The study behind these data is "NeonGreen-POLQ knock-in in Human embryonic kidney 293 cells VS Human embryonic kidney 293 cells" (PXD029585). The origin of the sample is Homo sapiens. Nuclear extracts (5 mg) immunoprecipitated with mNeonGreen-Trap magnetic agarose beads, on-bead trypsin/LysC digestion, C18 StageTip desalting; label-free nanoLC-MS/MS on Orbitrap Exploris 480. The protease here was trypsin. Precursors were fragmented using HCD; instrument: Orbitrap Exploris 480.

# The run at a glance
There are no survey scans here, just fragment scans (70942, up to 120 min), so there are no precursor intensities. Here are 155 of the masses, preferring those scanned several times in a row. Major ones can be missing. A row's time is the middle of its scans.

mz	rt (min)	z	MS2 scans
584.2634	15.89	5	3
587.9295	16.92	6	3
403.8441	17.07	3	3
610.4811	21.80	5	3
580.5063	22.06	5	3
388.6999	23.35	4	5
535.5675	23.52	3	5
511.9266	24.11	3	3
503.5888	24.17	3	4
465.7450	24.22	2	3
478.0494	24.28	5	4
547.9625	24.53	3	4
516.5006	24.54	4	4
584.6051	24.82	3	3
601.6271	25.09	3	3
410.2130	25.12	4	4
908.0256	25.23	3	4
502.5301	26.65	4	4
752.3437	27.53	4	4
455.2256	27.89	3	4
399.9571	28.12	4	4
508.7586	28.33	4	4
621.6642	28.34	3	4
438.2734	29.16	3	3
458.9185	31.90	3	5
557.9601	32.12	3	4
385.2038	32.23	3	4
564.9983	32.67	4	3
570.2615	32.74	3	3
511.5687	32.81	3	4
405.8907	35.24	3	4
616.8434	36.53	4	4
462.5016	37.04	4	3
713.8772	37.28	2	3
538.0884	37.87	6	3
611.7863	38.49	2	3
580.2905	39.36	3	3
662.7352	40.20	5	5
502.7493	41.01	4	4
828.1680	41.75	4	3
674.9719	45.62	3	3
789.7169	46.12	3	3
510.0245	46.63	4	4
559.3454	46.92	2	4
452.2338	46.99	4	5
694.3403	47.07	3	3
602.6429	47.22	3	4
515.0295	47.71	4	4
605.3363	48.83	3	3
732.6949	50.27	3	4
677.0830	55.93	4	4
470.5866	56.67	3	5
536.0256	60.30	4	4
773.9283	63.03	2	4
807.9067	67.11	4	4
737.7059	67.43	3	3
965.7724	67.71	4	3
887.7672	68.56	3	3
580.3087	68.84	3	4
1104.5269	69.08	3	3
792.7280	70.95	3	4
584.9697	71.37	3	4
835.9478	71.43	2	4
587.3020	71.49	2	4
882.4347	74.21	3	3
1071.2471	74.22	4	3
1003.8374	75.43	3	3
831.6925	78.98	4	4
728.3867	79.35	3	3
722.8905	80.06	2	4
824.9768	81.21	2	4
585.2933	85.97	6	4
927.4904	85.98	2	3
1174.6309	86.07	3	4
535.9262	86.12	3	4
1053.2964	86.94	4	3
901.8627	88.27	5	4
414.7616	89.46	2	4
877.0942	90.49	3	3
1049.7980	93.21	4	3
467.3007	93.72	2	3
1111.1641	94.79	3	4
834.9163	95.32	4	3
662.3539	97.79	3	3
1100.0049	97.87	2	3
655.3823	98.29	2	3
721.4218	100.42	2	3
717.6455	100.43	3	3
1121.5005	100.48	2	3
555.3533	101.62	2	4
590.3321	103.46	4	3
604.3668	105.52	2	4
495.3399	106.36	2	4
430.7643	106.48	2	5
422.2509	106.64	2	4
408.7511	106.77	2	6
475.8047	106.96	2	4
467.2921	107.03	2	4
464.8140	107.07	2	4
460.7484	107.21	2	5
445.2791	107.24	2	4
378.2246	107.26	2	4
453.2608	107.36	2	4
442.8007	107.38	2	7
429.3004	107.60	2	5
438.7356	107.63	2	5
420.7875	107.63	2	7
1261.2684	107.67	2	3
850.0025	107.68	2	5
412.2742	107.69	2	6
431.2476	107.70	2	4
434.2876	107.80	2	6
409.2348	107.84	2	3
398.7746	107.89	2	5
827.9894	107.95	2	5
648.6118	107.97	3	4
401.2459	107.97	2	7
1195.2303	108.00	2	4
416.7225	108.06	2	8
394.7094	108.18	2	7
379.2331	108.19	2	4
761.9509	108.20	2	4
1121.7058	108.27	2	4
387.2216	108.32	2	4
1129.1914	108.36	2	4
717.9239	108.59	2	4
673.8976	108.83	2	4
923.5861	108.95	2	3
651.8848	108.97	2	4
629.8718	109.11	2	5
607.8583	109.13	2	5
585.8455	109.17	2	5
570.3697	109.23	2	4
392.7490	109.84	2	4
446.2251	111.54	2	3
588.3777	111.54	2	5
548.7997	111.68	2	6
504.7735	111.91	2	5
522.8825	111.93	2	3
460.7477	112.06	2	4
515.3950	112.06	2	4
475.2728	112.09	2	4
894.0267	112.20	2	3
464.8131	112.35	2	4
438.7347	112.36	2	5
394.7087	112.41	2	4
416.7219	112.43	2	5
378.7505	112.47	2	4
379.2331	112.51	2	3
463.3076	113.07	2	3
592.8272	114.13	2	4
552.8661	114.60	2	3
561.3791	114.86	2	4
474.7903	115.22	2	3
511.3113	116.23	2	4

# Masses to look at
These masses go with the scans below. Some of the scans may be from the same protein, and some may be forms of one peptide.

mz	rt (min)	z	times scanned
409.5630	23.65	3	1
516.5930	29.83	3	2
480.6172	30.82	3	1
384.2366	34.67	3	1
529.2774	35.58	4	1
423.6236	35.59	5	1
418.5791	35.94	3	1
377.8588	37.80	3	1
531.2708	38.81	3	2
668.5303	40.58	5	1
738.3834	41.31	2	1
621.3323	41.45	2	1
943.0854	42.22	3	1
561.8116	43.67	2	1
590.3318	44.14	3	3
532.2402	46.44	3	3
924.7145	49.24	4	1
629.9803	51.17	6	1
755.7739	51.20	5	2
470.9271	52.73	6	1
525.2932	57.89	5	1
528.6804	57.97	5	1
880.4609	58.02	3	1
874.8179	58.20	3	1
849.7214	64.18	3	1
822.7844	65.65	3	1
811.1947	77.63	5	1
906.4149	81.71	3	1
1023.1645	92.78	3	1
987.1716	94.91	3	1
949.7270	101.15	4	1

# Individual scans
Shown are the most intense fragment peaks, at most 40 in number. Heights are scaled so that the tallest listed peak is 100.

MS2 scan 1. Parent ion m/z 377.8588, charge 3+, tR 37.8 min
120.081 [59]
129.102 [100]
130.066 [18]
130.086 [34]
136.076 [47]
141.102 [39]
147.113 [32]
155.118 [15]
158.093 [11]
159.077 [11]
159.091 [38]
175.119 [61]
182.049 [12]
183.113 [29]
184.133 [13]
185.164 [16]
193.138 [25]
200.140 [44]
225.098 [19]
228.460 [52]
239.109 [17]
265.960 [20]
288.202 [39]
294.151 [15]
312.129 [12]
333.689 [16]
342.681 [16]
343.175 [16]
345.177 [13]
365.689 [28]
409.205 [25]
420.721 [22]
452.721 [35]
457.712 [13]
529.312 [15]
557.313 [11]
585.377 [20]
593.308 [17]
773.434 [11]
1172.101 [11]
First choice: NLSSHWLM[Oxidation]K
Confidence: 0.99
Source protein: Thymocyte nuclear protein 1 (THYN1, Q9P016)
Identified fragments: 129.102 is y1-18, 130.086 is y1-17, 147.113 is y1, 159.091 is imm(W), 200.140 is a2, 294.151 is y2, 312.129 is internal SSH, 333.689 is y5-64^2, 365.689 is y5^2, 409.205 is y6^2, 420.721 is y7-64^2, 452.721 is y7^2, 529.312 is y4-64, 593.308 is y4

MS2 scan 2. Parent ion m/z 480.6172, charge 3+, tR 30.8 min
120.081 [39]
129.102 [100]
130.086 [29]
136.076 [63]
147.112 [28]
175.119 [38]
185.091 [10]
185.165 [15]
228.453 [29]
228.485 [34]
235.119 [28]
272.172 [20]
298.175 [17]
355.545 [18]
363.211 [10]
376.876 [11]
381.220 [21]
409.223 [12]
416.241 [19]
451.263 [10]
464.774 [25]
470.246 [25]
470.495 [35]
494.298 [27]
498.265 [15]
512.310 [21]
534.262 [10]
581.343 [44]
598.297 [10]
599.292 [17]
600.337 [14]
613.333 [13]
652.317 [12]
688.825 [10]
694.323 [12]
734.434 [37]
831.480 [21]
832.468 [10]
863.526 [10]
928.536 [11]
First choice: PSLLTPPPGAKPHK
Confidence: 0.99
Source protein: Zinc finger protein 629 (ZNF629, Q9UEG4)
Identified fragments: 129.102 is y1-18, 130.086 is y1-17, 147.112 is y1, 185.091 is b2, 298.175 is b3, 363.211 is y3-18, 381.220 is y3, 416.241 is y8^2, 451.263 is internal PPGAK, 464.774 is y9^2, 494.298 is b5-18, 512.310 is b5, 734.434 is y7, 831.480 is y8, 928.536 is y9

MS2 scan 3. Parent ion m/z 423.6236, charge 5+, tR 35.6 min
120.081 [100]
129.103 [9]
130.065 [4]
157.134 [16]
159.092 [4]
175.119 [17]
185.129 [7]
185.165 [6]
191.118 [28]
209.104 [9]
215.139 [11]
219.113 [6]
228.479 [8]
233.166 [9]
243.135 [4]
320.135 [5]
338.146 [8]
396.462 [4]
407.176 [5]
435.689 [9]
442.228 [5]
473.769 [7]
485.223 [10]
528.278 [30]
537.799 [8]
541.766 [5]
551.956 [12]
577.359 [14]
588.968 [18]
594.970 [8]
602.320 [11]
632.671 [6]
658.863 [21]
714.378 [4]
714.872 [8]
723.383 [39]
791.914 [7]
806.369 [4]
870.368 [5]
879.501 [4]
First choice: AFLEAHELEQHRVIHER
Confidence: 0.99
Source protein: Zinc finger protein 629 (ZNF629, Q9UEG4)
Identified fragments: 120.081 is imm(F), 175.119 is y1, 191.118 is a2, 209.104 is internal AH, 215.139 is internal LE-28, 219.113 is b2, 243.135 is internal LE, 320.135 is internal EAH-18, 338.146 is internal EAH, 473.769 is y7^2, 528.278 is y12^3, 537.799 is y8^2, 551.956 is y13^3, 594.970 is y14^3, 602.320 is y9^2, 632.671 is y15^3, 658.863 is y10^2, 714.378 is y11-18^2, 714.872 is y11-17^2, 723.383 is y11^2, 791.914 is y12^2

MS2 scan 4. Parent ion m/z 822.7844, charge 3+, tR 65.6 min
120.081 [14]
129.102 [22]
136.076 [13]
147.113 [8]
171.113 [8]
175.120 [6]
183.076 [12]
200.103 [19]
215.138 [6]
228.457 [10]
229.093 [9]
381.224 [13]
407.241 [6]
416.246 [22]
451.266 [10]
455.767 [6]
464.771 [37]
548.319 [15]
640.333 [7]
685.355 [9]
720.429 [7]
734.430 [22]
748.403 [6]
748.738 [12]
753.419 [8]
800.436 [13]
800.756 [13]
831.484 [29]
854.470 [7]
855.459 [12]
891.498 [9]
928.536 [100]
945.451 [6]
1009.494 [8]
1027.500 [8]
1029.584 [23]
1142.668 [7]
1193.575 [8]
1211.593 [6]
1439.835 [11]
Against scan 2, the neutral mass is about 1026.50 Da heavier. Shared peaks include that scan's y1, y3, y7, y8, y8^2, y9 and y9^2. Shifted by that mass: that scan's b2 to 1211.593 (b13 here).
First choice: AQGDSLLGLGDPSLLTPPPGAKPHK
Confidence: 0.99
Source protein: Zinc finger protein 629 (ZNF629, Q9UEG4)
Identified fragments: 129.102 is y1-18, 147.113 is y1, 171.113 is internal LG, 183.076 is b2-17, 200.103 is b2, 215.138 is internal LT, 381.224 is y3, 416.246 is y8^2, 451.266 is internal PPGAK, 464.771 is y9^2, 548.319 is internal PPPGAK, 685.355 is b7, 720.429 is y14^2, 734.430 is y7, 831.484 is y8, 854.470 is y17-17^2, 855.459 is b9, 891.498 is y18^2, 928.536 is y9, 1009.494 is b11-18, 1027.500 is b11, 1029.584 is y10, 1142.668 is y11, 1193.575 is b13-18, 1211.593 is b13, 1439.835 is y14

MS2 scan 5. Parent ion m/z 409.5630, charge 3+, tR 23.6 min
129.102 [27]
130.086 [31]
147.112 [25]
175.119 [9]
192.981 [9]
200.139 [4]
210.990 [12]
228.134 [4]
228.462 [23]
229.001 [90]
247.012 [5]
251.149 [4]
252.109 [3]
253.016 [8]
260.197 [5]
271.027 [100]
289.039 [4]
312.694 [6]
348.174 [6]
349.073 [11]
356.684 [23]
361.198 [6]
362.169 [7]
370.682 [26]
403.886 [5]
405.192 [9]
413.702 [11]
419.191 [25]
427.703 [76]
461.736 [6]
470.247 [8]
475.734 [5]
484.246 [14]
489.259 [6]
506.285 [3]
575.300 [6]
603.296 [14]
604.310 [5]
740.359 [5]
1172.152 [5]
First choice: RFGQNHNLLK
Confidence: 0.99
Source protein: Zinc finger protein 629 (ZNF629, Q9UEG4)
Identified fragments: 129.102 is y1-18, 130.086 is y1-17, 147.112 is y1, 260.197 is y2, 312.694 is y5^2, 361.198 is b3, 362.169 is b6-17^2, 370.682 is b6^2, 403.886 is prec-17^3, 419.191 is b7-17^2, 427.703 is b7^2, 475.734 is b8-17^2, 484.246 is b8^2, 489.259 is b4, 575.300 is a5, 603.296 is b5, 740.359 is b6

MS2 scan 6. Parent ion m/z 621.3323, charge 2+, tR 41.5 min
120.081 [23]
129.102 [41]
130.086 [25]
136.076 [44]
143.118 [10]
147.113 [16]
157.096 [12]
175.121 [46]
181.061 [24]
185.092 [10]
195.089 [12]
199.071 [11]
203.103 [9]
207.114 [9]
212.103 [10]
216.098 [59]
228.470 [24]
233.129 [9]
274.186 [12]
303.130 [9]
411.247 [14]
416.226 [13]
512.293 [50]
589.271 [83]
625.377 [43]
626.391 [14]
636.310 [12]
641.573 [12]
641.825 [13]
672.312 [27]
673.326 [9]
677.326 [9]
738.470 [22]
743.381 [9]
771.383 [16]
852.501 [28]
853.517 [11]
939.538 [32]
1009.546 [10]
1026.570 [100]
First choice: SQSSNLITHVR
Confidence: 0.99
Source protein: Zinc finger protein 629 (ZNF629, Q9UEG4)
Identified fragments: 175.121 is y1, 199.071 is b2-17, 216.098 is b2, 274.186 is y2, 303.130 is b3, 411.247 is y3, 512.293 is y4, 625.377 is y5, 738.470 is y6, 852.501 is y7, 939.538 is y8, 1009.546 is y9-17, 1026.570 is y9

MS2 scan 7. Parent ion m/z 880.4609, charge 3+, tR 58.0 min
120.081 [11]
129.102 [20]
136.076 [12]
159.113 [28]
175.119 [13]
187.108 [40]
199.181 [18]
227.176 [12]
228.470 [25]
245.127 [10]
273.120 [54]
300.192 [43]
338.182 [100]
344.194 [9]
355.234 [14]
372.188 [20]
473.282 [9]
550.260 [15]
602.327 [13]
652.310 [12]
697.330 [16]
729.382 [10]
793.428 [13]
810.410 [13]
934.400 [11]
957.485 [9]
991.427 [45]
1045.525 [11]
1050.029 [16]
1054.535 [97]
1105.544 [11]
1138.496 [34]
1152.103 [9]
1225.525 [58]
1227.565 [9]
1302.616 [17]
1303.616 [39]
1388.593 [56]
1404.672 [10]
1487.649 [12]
First choice: SVLLQHQLTHGNEKPFLFPDYR
Confidence: 0.99
Source protein: Zinc finger protein 629 (ZNF629, Q9UEG4)
Identified fragments: 120.081 is imm(F), 136.076 is imm(Y), 159.113 is a2, 175.119 is y1, 187.108 is b2, 199.181 is internal LL-28, 227.176 is internal LL, 245.127 is internal PF, 300.192 is b3, 338.182 is y2, 355.234 is internal LLQ, 372.188 is internal NEK, 550.260 is y4, 697.330 is y5, 729.382 is b13^2, 793.428 is b14^2, 810.410 is y6, 957.485 is y7, 1050.029 is y17^2, 1054.535 is y8, 1105.544 is y18-17^2

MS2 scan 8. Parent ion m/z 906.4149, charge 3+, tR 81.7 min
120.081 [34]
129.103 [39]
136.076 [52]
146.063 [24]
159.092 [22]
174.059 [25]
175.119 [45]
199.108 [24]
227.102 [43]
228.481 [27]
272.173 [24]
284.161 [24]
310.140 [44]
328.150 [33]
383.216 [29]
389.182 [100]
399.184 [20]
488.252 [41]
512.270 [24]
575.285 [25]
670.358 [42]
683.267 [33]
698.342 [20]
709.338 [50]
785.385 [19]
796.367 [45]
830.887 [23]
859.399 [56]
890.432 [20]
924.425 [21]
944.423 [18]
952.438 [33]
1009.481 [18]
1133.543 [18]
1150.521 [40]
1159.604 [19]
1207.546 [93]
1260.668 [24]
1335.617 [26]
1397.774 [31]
First choice: [Acetyl]-MEPETALWGPDLQGPEQSPNDAHR
Confidence: 0.99
Source protein: Zinc finger protein 629 (ZNF629, Q9UEG4)
Identified fragments: 146.063 is a1, 159.092 is imm(W), 174.059 is b1, 175.119 is y1, 199.108 is internal EP-28, 227.102 is internal EP, 310.140 is internal PET-18, 328.150 is internal PET, 383.216 is y3, 512.270 is internal PETAL, 683.267 is b6-18, 709.338 is y6, 796.367 is y7, 830.887 is y15^2, 859.399 is y16^2, 924.425 is y8, 952.438 is y17^2, 1150.521 is y10, 1207.546 is y11

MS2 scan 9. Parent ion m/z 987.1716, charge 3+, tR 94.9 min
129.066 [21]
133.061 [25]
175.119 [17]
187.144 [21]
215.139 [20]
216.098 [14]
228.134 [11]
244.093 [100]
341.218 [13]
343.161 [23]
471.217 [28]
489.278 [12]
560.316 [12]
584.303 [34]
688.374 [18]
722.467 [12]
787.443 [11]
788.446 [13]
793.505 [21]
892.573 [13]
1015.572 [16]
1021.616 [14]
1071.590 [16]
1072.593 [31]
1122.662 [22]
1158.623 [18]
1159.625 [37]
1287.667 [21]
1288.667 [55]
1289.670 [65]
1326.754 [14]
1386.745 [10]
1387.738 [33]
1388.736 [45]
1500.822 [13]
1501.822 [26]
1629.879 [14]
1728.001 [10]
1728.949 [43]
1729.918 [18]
First choice: TLVEEKPYLCPECGAGFTEVAALLLHR
Confidence: 0.90
Source protein: Zinc finger protein 629 (ZNF629, Q9UEG4)
Identified fragments: 175.119 is y1, 187.144 is a2, 215.139 is b2, 722.467 is y6, 793.505 is y7, 892.573 is y8, 1021.616 is y9, 1122.662 is y10, 1326.754 is y12

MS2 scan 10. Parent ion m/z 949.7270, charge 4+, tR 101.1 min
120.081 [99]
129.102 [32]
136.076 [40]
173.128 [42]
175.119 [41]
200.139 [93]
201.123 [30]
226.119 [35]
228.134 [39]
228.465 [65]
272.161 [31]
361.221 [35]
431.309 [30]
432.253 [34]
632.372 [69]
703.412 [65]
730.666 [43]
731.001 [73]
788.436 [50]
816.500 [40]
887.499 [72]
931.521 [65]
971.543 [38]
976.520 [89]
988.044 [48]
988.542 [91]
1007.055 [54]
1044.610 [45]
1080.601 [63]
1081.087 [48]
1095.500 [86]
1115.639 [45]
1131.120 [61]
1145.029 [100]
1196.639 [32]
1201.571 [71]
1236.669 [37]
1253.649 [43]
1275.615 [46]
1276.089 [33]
First choice: SQERGEAAAFDLRQESGNNEVIFMALDLASLASVR picked at isotope +1
Confidence: 0.90
Source protein: Dehydrogenase/reductase SDR family member 13 (DHRS13, Q6UX07)
Identified fragments: 120.081 is imm(F), 173.128 is internal SL-28, 175.119 is y1, 201.123 is internal SL, 272.161 is internal LAS, 361.221 is y3, 432.253 is y4, 632.372 is y6, 703.412 is y7, 730.666 is b20^3, 731.001 is b20^3 13C, 816.500 is y8, 931.521 is y9, 1044.610 is y10, 1095.500 is b20^2, 1115.639 is y11, 1145.029 is b21^2, 1201.571 is b22^2, 1275.615 is b12

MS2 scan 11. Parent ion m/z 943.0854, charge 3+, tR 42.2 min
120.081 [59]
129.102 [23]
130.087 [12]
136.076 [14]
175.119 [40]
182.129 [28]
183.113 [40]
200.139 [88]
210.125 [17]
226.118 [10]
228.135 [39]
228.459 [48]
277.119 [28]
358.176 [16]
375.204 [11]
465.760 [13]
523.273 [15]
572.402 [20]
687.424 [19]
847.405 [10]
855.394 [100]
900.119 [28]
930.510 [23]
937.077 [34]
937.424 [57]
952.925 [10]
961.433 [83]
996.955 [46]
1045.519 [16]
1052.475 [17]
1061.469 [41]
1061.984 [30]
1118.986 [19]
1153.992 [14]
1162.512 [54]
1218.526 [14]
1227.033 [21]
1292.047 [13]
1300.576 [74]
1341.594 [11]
First choice: QVFESDEAPDGNSYQDDQDDLKRR
Confidence: 0.99
Source protein: Dedicator of cytokinesis protein 7 (DOCK7, Q96N67)
Identified fragments: 120.081 is imm(F), 136.076 is imm(Y), 175.119 is y1, 200.139 is a2, 210.125 is b2-18, 228.135 is b2, 277.119 is internal FE, 358.176 is b3-17, 375.204 is b3, 465.760 is y7^2, 523.273 is y8^2, 572.402 is y4, 687.424 is y5, 855.394 is y14^2, 930.510 is y7, 937.077 is prec-18^3, 937.424 is prec-17^3, 952.925 is y16-17^2, 961.433 is y16^2, 996.955 is y17^2, 1052.475 is y18-18^2, 1061.469 is y18^2, 1118.986 is y19^2, 1153.992 is y20-17^2, 1162.512 is y20^2, 1218.526 is y21-17^2, 1227.033 is y21^2, 1292.047 is y22-17^2, 1300.576 is y22^2, 1341.594 is y23-17^2

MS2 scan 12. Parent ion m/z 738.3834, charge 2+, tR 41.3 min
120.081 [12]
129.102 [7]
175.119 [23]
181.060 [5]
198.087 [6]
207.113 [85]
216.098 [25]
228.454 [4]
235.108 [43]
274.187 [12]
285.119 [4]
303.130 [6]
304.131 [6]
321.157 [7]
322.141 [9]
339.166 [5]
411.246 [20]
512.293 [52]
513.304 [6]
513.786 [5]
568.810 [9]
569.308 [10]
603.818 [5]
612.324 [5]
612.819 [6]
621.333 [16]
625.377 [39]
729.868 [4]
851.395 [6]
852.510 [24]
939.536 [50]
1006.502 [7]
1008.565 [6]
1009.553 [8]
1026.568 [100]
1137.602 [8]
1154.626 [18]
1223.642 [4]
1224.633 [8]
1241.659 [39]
Compared with scan 6, the neutral mass is about 234.10 Da heavier. Shared peaks include scan 6's y1, y2, y3, y4, y5, y7, y8 and y9.
First choice: SFSQSSNLITHVR
Confidence: 0.99
Source protein: Zinc finger protein 629 (ZNF629, Q9UEG4)
Identified fragments: 120.081 is imm(F), 175.119 is y1, 198.087 is internal SQ-18, 207.113 is a2, 216.098 is internal SQ, 235.108 is b2, 274.187 is y2, 285.119 is internal SQS-18, 303.130 is internal SQS, 304.131 is b3-18, 322.141 is b3, 411.246 is y3, 512.293 is y4, 513.786 is y9^2, 568.810 is y10-18^2, 569.308 is y10-17^2, 612.324 is y11-18^2, 612.819 is y11-17^2, 621.333 is y11^2, 625.377 is y5, 729.868 is prec-17^2, 851.395 is b8, 852.510 is y7, 939.536 is y8, 1008.565 is y9-18, 1026.568 is y9, 1137.602 is y10-17, 1154.626 is y10, 1223.642 is y11-18, 1224.633 is y11-17, 1241.659 is y11

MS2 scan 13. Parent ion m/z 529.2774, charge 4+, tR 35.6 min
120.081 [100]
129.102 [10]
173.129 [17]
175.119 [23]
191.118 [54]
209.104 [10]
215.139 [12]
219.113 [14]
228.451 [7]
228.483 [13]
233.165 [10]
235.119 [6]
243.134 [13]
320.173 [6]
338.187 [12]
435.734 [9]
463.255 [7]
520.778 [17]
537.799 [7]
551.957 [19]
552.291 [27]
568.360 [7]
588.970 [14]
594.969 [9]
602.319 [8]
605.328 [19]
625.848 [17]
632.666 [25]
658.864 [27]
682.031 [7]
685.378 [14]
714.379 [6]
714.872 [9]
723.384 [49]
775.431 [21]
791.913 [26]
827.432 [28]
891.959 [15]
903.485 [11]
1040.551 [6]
The same neutral mass as scan 3, in a different charge state and at about the same time. Recurring here: that scan's y8^2, y9^2, y10^2, y11^2, y12^2, y13^3, y14^3 and y15^3.
First choice: AFLEAHELEQHRVIHER
Confidence: 0.99
Source protein: Zinc finger protein 629 (ZNF629, Q9UEG4)
Identified fragments: 120.081 is imm(F), 175.119 is y1, 191.118 is a2, 209.104 is internal AH, 215.139 is internal LE-28, 219.113 is b2, 243.134 is internal LE, 537.799 is y8^2, 551.957 is y13^3, 552.291 is y13^3 13C, 594.969 is y14^3, 602.319 is y9^2, 632.666 is y15^3, 658.864 is y10^2, 714.379 is y11-18^2, 714.872 is y11-17^2, 723.384 is y11^2, 791.913 is y12^2, 827.432 is y13^2, 891.959 is y14^2
Likely also present: SLHPIHQGITELSR, charge 3, m/z 529.96; its peaks: 605.328 is y5, 685.378 is b6, 775.431 is y7, 903.485 is y8, 1040.551 is y9

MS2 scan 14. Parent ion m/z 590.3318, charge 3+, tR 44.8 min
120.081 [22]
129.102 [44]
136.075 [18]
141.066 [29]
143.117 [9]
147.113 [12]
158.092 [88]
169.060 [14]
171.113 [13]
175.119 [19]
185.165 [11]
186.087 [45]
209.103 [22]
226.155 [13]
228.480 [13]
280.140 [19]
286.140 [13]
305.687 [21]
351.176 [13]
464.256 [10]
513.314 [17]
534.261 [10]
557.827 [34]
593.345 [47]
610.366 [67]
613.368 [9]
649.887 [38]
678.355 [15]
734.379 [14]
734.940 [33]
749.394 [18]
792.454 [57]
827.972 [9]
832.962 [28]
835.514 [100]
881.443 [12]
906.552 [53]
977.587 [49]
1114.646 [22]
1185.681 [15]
First choice: NADGLIAHAAPKPPQLR
Confidence: 0.99
Source protein: Zinc finger protein 629 (ZNF629, Q9UEG4)
Identified fragments: 143.117 is internal GL-28, 158.092 is a2, 169.060 is b2-17, 171.113 is internal GL, 175.119 is y1, 186.087 is b2, 209.103 is internal AH, 226.155 is internal PK, 280.140 is internal AHA, 286.140 is internal DGL, 305.687 is y5^2, 351.176 is internal AHAA, 513.314 is y4, 557.827 is y10^2, 593.345 is y11^2, 610.366 is y5, 649.887 is y12^2, 734.940 is y14^2, 792.454 is y15^2, 827.972 is y16^2, 835.514 is y7, 906.552 is y8, 977.587 is y9, 1114.646 is y10, 1185.681 is y11

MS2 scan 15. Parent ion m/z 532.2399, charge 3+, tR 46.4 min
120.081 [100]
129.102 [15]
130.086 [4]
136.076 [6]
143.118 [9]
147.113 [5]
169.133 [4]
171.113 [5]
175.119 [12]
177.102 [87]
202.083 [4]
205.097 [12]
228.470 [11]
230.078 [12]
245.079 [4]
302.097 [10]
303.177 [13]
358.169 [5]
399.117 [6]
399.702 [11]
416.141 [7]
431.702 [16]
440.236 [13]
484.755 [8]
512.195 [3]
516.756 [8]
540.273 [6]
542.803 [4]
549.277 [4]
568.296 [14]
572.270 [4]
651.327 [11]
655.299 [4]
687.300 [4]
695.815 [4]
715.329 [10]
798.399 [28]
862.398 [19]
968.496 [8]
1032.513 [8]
First choice: GFNDEGIFM[Oxidation]QHQR
Confidence: 0.99
Source protein: Zinc finger protein 629 (ZNF629, Q9UEG4)
Identified fragments: 120.081 is imm(F), 143.118 is internal GI-28, 171.113 is internal GI, 175.119 is y1, 177.102 is a2, 202.083 is internal ND-28, 205.097 is b2, 230.078 is internal ND, 245.079 is internal DE, 302.097 is internal DEG, 303.177 is y2, 358.169 is y5^2, 399.702 is y6-64^2, 416.141 is internal NDEG, 431.702 is y6^2, 440.236 is y3, 484.755 is y8-64^2, 516.756 is y8^2, 568.296 is y4, 572.270 is y9-18^2, 651.327 is y5-64, 687.300 is y11-17^2, 695.815 is y11^2, 715.329 is y5, 798.399 is y6-64, 862.398 is y6, 1032.513 is y8

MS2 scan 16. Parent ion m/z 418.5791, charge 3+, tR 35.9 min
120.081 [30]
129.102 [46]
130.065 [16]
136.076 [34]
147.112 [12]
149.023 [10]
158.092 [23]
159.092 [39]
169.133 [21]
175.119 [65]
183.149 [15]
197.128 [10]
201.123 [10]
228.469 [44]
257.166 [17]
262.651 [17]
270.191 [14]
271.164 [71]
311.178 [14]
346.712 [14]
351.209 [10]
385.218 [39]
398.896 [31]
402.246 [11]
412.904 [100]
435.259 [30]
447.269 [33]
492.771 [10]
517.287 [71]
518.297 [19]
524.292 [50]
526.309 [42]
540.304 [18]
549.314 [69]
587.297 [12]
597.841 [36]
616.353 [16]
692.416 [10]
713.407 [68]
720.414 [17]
First choice: RLDRPVVGWR
Confidence: 0.99
Source protein: Dehydrogenase/reductase SDR family member 13 (DHRS13, Q6UX07)
Identified fragments: 158.092 is y1-17, 159.092 is imm(W), 169.133 is internal PV-28, 175.119 is y1, 197.128 is internal PV, 262.651 is b4-17^2, 270.191 is b2, 271.164 is b4^2, 311.178 is b5-17^2, 385.218 is b3, 412.904 is prec-17^3, 435.259 is y7^2, 447.269 is b8^2, 492.771 is y8^2, 517.287 is y4, 524.292 is b4-17, 540.304 is b9^2, 549.314 is y9^2, 616.353 is y5, 713.407 is y6, 720.414 is b6-17

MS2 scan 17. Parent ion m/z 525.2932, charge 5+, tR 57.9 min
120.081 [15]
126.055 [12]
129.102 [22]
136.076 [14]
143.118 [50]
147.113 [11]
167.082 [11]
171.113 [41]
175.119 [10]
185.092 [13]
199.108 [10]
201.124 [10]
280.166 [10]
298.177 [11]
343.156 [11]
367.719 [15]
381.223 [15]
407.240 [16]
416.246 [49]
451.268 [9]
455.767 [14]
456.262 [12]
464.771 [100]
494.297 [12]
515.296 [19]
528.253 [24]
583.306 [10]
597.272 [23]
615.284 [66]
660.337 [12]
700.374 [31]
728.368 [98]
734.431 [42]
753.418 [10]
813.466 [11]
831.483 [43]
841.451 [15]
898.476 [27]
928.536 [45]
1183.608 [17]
Against scan 4, the neutral mass is about 156.10 Da heavier. Shared peaks include that scan's y1, y3, y7, y8, y8^2, y9 and y9^2. Moved by the same mass: that scan's b7 to 841.451 (b8 here), b11 to 1183.608 (b12 here).
First choice: RAQGDSLLGLGDPSLLTPPPGAKPHK
Confidence: 0.90
Source protein: Zinc finger protein 629 (ZNF629, Q9UEG4)
Identified fragments: 129.102 is y1-18, 143.118 is internal LG-28, 147.113 is y1, 167.082 is internal PS-18, 171.113 is internal LG, 185.092 is internal PS, 199.108 is internal TP, 201.124 is internal SL, 280.166 is internal PSL-18, 298.177 is internal PSL, 367.719 is y7^2, 381.223 is y3, 416.246 is y8^2, 451.268 is internal PPGAK, 456.262 is y9-17^2, 464.771 is y9^2, 515.296 is y10^2, 528.253 is b5, 583.306 is b12-18^2, 597.272 is b6-18, 615.284 is b6, 700.374 is a7, 728.368 is b7, 734.431 is y7, 831.483 is y8, 841.451 is b8, 898.476 is b9, 928.536 is y9, 1183.608 is b12

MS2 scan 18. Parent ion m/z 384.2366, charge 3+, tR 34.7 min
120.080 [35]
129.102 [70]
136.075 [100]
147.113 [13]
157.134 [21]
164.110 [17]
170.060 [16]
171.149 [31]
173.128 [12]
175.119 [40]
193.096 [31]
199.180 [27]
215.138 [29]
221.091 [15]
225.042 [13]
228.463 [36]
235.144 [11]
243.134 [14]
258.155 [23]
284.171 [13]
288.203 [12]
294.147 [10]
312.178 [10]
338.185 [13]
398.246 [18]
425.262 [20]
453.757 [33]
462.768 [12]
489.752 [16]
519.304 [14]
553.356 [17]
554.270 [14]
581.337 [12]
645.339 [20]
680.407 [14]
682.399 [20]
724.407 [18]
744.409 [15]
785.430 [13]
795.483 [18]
First choice: LLELEKHIR
Confidence: 0.99
Source protein: 3-keto-steroid reductase/17-beta-hydroxysteroid dehydrogenase 7 (HSD17B7, P56937)
Identified fragments: 175.119 is y1, 199.180 is a2, 288.203 is y2, 398.246 is y6^2, 425.262 is y3, 453.757 is y7-18^2, 462.768 is y7^2, 519.304 is y8^2, 553.356 is y4, 682.399 is y5, 795.483 is y6

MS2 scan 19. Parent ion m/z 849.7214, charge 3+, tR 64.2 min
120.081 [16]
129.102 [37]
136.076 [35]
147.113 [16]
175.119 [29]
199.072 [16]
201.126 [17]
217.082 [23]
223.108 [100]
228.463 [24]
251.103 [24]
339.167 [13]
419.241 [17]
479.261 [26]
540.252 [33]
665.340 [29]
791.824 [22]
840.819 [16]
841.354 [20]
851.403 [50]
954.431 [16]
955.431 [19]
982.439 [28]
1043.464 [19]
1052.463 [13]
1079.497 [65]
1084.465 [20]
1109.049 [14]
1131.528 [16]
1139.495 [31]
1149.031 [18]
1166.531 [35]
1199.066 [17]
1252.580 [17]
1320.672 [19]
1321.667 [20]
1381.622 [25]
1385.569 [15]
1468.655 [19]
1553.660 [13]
First choice: SYSEVSRNESLESPMGEWGFQK
Confidence: 0.99
Source protein: Starch-binding domain-containing protein 1 (STBD1, O95210)
Identified fragments: 120.081 is imm(F), 129.102 is y1-18, 136.076 is imm(Y), 147.113 is y1, 199.072 is internal SE-18, 217.082 is internal SE, 223.108 is a2, 251.103 is b2, 479.261 is y4, 540.252 is y9^2, 665.340 is y5, 851.403 is y7, 982.439 is y8, 1052.463 is b9, 1079.497 is y9, 1139.495 is b10, 1149.031 is y20^2, 1166.531 is y10, 1252.580 is b11, 1381.622 is b12, 1468.655 is b13

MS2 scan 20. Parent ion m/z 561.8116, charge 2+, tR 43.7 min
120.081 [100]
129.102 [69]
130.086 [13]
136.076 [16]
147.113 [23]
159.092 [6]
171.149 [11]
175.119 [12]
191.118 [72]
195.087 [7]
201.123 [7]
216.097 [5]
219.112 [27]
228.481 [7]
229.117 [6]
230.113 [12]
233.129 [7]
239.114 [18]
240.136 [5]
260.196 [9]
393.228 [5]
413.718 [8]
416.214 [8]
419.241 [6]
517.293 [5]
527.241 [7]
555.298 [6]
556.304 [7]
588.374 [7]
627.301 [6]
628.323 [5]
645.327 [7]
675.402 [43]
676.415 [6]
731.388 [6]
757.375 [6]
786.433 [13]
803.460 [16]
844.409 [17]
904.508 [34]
First choice: AFTQSTNLIK
Confidence: 0.99
Source protein: Zinc finger protein 629 (ZNF629, Q9UEG4)
Identified fragments: 120.081 is imm(F), 129.102 is y1-18, 130.086 is y1-17, 147.113 is y1, 191.118 is a2, 216.097 is internal QS, 219.112 is b2, 230.113 is internal TQ, 260.196 is y2, 393.228 is y7-18^2, 416.214 is internal STNL, 588.374 is y5, 675.402 is y6, 786.433 is y7-17, 803.460 is y7, 904.508 is y8

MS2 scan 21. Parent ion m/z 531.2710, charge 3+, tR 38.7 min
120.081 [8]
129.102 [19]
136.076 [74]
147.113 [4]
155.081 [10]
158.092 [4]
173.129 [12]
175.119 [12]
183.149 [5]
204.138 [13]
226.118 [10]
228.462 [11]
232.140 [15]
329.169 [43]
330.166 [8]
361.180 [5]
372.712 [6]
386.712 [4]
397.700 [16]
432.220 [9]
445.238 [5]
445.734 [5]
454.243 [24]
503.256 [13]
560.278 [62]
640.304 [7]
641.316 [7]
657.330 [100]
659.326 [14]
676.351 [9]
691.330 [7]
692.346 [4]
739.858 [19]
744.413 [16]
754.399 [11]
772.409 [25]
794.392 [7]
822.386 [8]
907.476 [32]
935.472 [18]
First choice: LPFRGNSYPGAAEGR
Confidence: 0.99
Source protein: Zinc finger protein 629 (ZNF629, Q9UEG4)
Identified fragments: 120.081 is imm(F), 136.076 is imm(Y), 155.081 is internal PG, 158.092 is y1-17, 175.119 is y1, 183.149 is a2, 226.118 is internal PGA, 232.140 is y2, 329.169 is y7^2, 361.180 is y3, 386.712 is b7^2, 432.220 is y4, 503.256 is y5, 560.278 is y6, 640.304 is y7-17, 657.330 is y7, 659.326 is internal PFRGNS, 691.330 is y13^2, 739.858 is y14^2, 744.413 is a7, 754.399 is b7-18, 772.409 is b7, 907.476 is a8, 935.472 is b8

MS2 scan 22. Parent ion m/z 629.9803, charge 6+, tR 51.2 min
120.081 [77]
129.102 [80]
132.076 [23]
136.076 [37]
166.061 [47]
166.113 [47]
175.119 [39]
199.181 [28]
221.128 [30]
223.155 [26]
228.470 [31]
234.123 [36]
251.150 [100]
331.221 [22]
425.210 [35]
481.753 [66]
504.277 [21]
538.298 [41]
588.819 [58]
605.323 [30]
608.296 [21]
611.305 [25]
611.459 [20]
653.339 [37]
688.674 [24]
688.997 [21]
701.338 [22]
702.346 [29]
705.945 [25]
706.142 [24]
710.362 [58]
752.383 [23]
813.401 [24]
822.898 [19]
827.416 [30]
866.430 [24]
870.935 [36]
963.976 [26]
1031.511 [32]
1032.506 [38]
First choice: LHTFESHKDEIFQVHWSPHNETILASSGTDRR
Confidence: 0.90
Source protein: Histone-binding protein RBBP7 (RBBP7, Q16576)
Identified fragments: 120.081 is imm(F), 166.113 is y2^2, 175.119 is y1, 223.155 is a2, 251.150 is b2, 331.221 is y2, 425.210 is y8^2, 481.753 is y9^2, 538.298 is y10^2, 588.819 is y11^2, 653.339 is y12^2, 688.674 is y18^3, 710.362 is y13^2, 813.401 is y21^3, 827.416 is y15^2, 870.935 is y16^2, 963.976 is y17^2, 1032.506 is y18^2

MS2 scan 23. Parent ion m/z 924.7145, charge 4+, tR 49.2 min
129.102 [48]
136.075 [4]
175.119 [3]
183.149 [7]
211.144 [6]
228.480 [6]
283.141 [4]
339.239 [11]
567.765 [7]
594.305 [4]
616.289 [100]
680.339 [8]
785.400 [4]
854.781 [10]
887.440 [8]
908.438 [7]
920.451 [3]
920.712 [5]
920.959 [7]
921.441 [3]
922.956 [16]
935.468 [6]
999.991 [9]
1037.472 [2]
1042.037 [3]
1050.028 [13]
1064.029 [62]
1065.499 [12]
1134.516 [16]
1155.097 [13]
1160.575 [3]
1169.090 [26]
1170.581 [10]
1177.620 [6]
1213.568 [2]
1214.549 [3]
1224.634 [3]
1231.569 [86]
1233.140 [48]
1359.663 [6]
First choice: LPFRGNSYPGAAEGRAEAPGQPLKPPEGQEGFSQR
Confidence: 0.90
Source protein: Zinc finger protein 629 (ZNF629, Q9UEG4)
Identified fragments: 136.075 is imm(Y), 175.119 is y1, 183.149 is a2, 211.144 is b2, 283.141 is internal PGQ, 339.239 is internal PLK, 567.765 is y10^2, 594.305 is y5, 616.289 is y11^2, 680.339 is y12^2, 785.400 is y14^2, 854.781 is b25^3, 887.440 is b17^2, 908.438 is y8, 920.451 is prec-17^4, 922.956 is b18^2, 935.468 is b8, 999.991 is b20^2, 1037.472 is y9, 1064.029 is b21^2, 1134.516 is y10, 1160.575 is b11, 1169.090 is b23^2, 1213.568 is y11-18, 1214.549 is y11-17, 1224.634 is b24-17^2, 1231.569 is y11, 1233.140 is b24^2, 1359.663 is y12

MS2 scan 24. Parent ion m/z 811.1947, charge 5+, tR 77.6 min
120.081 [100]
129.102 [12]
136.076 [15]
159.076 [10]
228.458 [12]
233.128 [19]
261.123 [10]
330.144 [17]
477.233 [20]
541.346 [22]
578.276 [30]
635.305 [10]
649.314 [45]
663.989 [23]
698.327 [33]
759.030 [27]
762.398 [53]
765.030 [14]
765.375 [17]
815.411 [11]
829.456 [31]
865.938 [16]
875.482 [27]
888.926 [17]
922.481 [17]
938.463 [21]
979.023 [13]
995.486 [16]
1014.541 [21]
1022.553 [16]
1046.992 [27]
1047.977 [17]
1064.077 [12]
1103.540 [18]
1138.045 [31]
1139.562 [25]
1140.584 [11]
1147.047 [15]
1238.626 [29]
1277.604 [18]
First choice: SNTTSKPSHLVDAHTAEVNCLSFNPYSEFILATGSADK
Confidence: 0.90
Source protein: Histone-binding protein RBBP7 (RBBP7, Q16576)
Identified fragments: 120.081 is imm(F), 129.102 is y1-18, 136.076 is imm(Y), 159.076 is internal TG, 233.128 is internal PY-28, 261.123 is internal PY, 477.233 is y5, 578.276 is y6, 649.314 is y7, 663.989 is b19^3, 698.327 is b20^3, 762.398 is y8, 765.030 is b22^3, 815.411 is b16-18^2, 875.482 is y9, 888.926 is b17^2, 938.463 is b18^2, 995.486 is b19^2, 1022.553 is y10, 1046.992 is b20^2, 1103.540 is b21^2, 1138.045 is b22-18^2, 1147.047 is b22^2, 1238.626 is y12, 1277.604 is b24^2

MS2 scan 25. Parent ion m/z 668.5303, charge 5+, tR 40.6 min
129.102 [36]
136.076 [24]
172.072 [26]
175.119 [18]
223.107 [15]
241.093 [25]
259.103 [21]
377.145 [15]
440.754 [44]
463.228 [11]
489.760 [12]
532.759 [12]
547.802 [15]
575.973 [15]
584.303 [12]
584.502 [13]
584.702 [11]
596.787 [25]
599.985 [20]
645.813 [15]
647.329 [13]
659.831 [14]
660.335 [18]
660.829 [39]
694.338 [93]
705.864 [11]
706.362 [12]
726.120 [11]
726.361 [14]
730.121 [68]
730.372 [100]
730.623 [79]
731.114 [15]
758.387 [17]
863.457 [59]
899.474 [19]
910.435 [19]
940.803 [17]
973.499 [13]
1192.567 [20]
First choice: GNSYPGAAEGRAEAPGQPLKPPEGQEGFSQRR
Confidence: 0.90
Source protein: Zinc finger protein 629 (ZNF629, Q9UEG4)
Identified fragments: 136.076 is imm(Y), 172.072 is b2, 175.119 is y1, 241.093 is b3-18, 259.103 is b3, 463.228 is y12^3, 575.973 is y15^3, 645.813 is y11^2, 694.338 is y12^2, 758.387 is y13^2, 863.457 is y15^2, 940.803 is y27^3

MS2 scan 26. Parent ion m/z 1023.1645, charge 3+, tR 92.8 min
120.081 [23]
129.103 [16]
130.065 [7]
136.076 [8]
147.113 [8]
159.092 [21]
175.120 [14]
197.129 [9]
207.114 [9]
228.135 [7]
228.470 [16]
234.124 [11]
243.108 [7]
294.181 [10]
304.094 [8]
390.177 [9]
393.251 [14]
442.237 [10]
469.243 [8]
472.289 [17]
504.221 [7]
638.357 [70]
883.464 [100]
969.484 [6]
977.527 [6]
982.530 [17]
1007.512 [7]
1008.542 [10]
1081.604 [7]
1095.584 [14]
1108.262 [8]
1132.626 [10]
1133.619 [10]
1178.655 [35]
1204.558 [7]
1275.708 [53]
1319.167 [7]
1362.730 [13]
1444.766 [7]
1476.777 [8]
First choice: ACEASWQWGALTTWNSPPVVPANEPSLR
Confidence: 0.90
Source protein: Zinc finger protein 629 (ZNF629, Q9UEG4)
Identified fragments: 159.092 is imm(W), 175.120 is y1, 197.129 is internal PV, 228.135 is y4-17^2, 294.181 is internal PPV, 304.094 is b3, 393.251 is internal PPVV, 442.237 is y8^2, 472.289 is y4, 638.357 is y12^2, 883.464 is y8, 982.530 is y9, 1081.604 is y10, 1178.655 is y11, 1275.708 is y12, 1362.730 is y13, 1476.777 is y14

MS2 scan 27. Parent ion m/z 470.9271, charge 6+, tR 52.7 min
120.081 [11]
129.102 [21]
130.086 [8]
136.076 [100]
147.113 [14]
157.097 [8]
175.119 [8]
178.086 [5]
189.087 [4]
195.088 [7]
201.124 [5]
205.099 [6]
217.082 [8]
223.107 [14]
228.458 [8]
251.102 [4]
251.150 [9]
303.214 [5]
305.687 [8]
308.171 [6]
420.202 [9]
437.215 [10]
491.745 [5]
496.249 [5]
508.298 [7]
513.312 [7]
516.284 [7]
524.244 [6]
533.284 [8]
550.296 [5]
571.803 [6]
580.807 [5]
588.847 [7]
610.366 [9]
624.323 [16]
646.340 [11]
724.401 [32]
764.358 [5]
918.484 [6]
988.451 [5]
Compared with scan 14, the neutral mass is about 1051.55 Da heavier. The peaks in common include that scan's y1, y4, y5 and y5^2.
First choice: IHIGENPYKNADGLIAHAAPKPPQLR
Confidence: 0.60
Source protein: Zinc finger protein 629 (ZNF629, Q9UEG4), if the peptide is right
Identified fragments: 136.076 is imm(Y), 175.119 is y1, 251.150 is b2, 305.687 is y5^2, 308.171 is internal HIG, 437.215 is internal HIGE, 513.312 is y4, 550.296 is b5, 610.366 is y5

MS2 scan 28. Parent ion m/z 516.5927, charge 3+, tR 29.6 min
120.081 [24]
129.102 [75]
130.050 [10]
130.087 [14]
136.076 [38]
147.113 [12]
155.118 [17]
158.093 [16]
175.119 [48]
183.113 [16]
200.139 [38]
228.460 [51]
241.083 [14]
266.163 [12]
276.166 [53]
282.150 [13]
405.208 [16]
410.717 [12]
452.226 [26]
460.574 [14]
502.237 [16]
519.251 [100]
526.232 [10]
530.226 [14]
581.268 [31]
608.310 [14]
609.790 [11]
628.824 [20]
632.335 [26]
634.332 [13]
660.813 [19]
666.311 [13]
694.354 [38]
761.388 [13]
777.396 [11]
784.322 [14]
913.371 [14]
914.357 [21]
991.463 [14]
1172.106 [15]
First choice: not identified
Some peaks fit a peptide that may have been co-isolated: KSM[Oxidation]YEEEINETR, charge 3, m/z 515.57; its peaks: 175.119 is y1, 276.166 is y2, 405.208 is y3, 519.251 is y4, 526.232 is b4, 632.335 is y5, 784.322 is b6

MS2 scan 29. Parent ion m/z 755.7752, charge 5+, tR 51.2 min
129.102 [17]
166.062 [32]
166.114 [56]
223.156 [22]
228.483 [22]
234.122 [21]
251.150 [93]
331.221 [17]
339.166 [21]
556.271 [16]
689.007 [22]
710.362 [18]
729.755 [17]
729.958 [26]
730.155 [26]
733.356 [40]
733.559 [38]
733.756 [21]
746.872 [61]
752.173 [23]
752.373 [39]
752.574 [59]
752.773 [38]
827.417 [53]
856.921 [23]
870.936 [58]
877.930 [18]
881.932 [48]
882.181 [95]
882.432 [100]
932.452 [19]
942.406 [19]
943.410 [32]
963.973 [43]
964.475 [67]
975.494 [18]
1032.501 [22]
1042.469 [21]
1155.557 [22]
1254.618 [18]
Same neutral mass as scan 22, at another charge and at about the same time. Recurring here: scan 22's b2, y2, y2^2, y13^2, y15^2, y16^2, y17^2 and y18^2.
First choice: LHTFESHKDEIFQVHWSPHNETILASSGTDRR
Confidence: 0.90
Source protein: Histone-binding protein RBBP7 (RBBP7, Q16576)
Identified fragments: 166.114 is y2^2, 223.156 is a2, 251.150 is b2, 331.221 is y2, 710.362 is y13^2, 752.173 is prec-18^5, 752.373 is prec-17^5, 752.574 is prec-17^5 13C, 752.773 is prec-17^5 13C2, 827.417 is y15^2, 870.936 is y16^2, 932.452 is y24^3, 963.973 is y17^2, 964.475 is y17^2 13C, 1032.501 is y18^2

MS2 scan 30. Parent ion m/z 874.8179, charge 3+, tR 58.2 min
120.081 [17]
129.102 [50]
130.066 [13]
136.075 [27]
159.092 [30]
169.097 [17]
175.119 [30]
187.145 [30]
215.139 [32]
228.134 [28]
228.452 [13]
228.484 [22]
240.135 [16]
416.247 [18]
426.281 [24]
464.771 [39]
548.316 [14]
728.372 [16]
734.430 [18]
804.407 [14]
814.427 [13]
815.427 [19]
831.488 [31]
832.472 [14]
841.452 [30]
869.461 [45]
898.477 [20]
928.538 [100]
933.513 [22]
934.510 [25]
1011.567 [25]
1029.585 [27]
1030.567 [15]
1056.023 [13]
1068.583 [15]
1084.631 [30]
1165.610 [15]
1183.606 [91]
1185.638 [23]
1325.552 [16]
The same neutral mass as scan 17, at another charge and at about the same time. Shared peaks include scan 17's b8, b9, b12, y7, y8, y8^2, y9 and y9^2.
First choice: RAQGDSLLGLGDPSLLTPPPGAKPHK
Confidence: 0.90
Source protein: Zinc finger protein 629 (ZNF629, Q9UEG4)
Identified fragments: 129.102 is y1-18, 187.145 is internal LT-28, 215.139 is internal LT, 228.134 is internal GLG, 416.247 is y8^2, 464.771 is y9^2, 728.372 is b7, 734.430 is y7, 831.488 is y8, 841.452 is b8, 898.477 is b9, 928.538 is y9, 1011.567 is b10, 1029.585 is y10, 1068.583 is b11, 1165.610 is b12-18, 1183.606 is b12

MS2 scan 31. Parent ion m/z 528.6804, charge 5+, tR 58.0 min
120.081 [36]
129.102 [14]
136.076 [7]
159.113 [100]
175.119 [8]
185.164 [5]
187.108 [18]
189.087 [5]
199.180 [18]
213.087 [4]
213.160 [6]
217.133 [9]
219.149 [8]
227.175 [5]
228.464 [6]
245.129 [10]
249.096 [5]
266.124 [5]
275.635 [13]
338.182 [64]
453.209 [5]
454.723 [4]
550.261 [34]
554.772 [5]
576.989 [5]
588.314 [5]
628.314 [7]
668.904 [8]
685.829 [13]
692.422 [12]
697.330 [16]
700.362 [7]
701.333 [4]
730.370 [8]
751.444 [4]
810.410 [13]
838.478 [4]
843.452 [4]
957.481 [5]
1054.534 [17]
Same neutral mass as scan 7, at another charge and at about the same time. Shared peaks include scan 7's b2, y1, y2, y4, y5, y6, y7 and y8.
First choice: SVLLQHQLTHGNEKPFLFPDYR
Confidence: 0.90
Source protein: Zinc finger protein 629 (ZNF629, Q9UEG4)
Identified fragments: 120.081 is imm(F), 136.076 is imm(Y), 159.113 is a2, 175.119 is y1, 185.164 is internal VL-28, 187.108 is b2, 199.180 is internal LL-28, 213.087 is internal PD, 213.160 is internal VL, 217.133 is internal PF-28, 227.175 is internal LL, 245.129 is internal PF, 266.124 is internal QH, 275.635 is y4^2, 338.182 is y2, 453.209 is y3, 550.261 is y4, 697.330 is y5, 810.410 is y6, 957.481 is y7, 1054.534 is y8

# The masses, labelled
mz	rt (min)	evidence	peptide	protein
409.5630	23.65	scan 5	RFGQNHNLLK	ZNF629
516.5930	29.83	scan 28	not assigned	-
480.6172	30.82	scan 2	PSLLTPPPGAKPHK	ZNF629
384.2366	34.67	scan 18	LLELEKHIR	HSD17B7
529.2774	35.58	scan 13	AFLEAHELEQHRVIHER	ZNF629
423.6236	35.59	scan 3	AFLEAHELEQHRVIHER	ZNF629
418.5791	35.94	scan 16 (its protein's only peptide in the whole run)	RLDRPVVGWR	DHRS13 (rests on one peptide)
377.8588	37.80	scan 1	NLSSHWLM[Oxidation]K	THYN1
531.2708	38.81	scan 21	LPFRGNSYPGAAEGR	ZNF629
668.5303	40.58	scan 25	GNSYPGAAEGRAEAPGQPLKPPEGQEGFSQRR	ZNF629
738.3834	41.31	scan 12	SFSQSSNLITHVR	ZNF629
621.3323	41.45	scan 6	SQSSNLITHVR	ZNF629
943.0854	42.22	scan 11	QVFESDEAPDGNSYQDDQDDLKRR	DOCK7
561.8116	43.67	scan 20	AFTQSTNLIK	ZNF629
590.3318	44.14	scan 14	NADGLIAHAAPKPPQLR	ZNF629
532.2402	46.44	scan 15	GFNDEGIFM[Oxidation]QHQR	ZNF629
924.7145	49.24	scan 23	LPFRGNSYPGAAEGRAEAPGQPLKPPEGQEGFSQR	ZNF629
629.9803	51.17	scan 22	LHTFESHKDEIFQVHWSPHNETILASSGTDRR	RBBP7
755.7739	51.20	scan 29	LHTFESHKDEIFQVHWSPHNETILASSGTDRR	RBBP7
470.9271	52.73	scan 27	IHIGENPYKNADGLIAHAAPKPPQLR (uncertain)	ZNF629, if the peptide is right
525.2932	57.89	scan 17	RAQGDSLLGLGDPSLLTPPPGAKPHK	ZNF629
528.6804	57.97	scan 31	SVLLQHQLTHGNEKPFLFPDYR	ZNF629
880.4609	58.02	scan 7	SVLLQHQLTHGNEKPFLFPDYR	ZNF629
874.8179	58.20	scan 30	RAQGDSLLGLGDPSLLTPPPGAKPHK	ZNF629
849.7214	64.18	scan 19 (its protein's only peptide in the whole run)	SYSEVSRNESLESPMGEWGFQK	STBD1 (rests on one peptide)
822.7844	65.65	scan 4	AQGDSLLGLGDPSLLTPPPGAKPHK	ZNF629
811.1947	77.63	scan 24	SNTTSKPSHLVDAHTAEVNCLSFNPYSEFILATGSADK	RBBP7
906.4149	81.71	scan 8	[Acetyl]-MEPETALWGPDLQGPEQSPNDAHR	ZNF629
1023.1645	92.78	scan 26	ACEASWQWGALTTWNSPPVVPANEPSLR	ZNF629
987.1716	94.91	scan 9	TLVEEKPYLCPECGAGFTEVAALLLHR	ZNF629
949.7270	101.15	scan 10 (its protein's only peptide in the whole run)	SQERGEAAAFDLRQESGNNEVIFMALDLASLASVR picked at isotope +1	DHRS13 (rests on one peptide)

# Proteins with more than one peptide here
- Scans 2, 3, 4, 5, 6, 7, 8, 9, 12, 13, 14, 15, 17, 20, 21, 23, 25, 26, 30 and 31: 17 peptides of Zinc finger protein 629 (ZNF629, Q9UEG4). These scans cover residues 1-24, 109-136, 242-251, 298-307, 494-506, 522-538, 545-570, 577-589, 599-615, 619-654, 675-696 and 835-861 of its 869 residues. Scan 27 may belong here too.
- Scans 10 and 16: 2 peptides of Dehydrogenase/reductase SDR family member 13 (DHRS13, Q6UX07). These scans cover residues 69-103 and 182-191 of its 377 residues.
- Scans 22, 24 and 29: 2 peptides of Histone-binding protein RBBP7 (RBBP7, Q16576). These scans cover residues 258-295 and 309-340 of its 425 residues.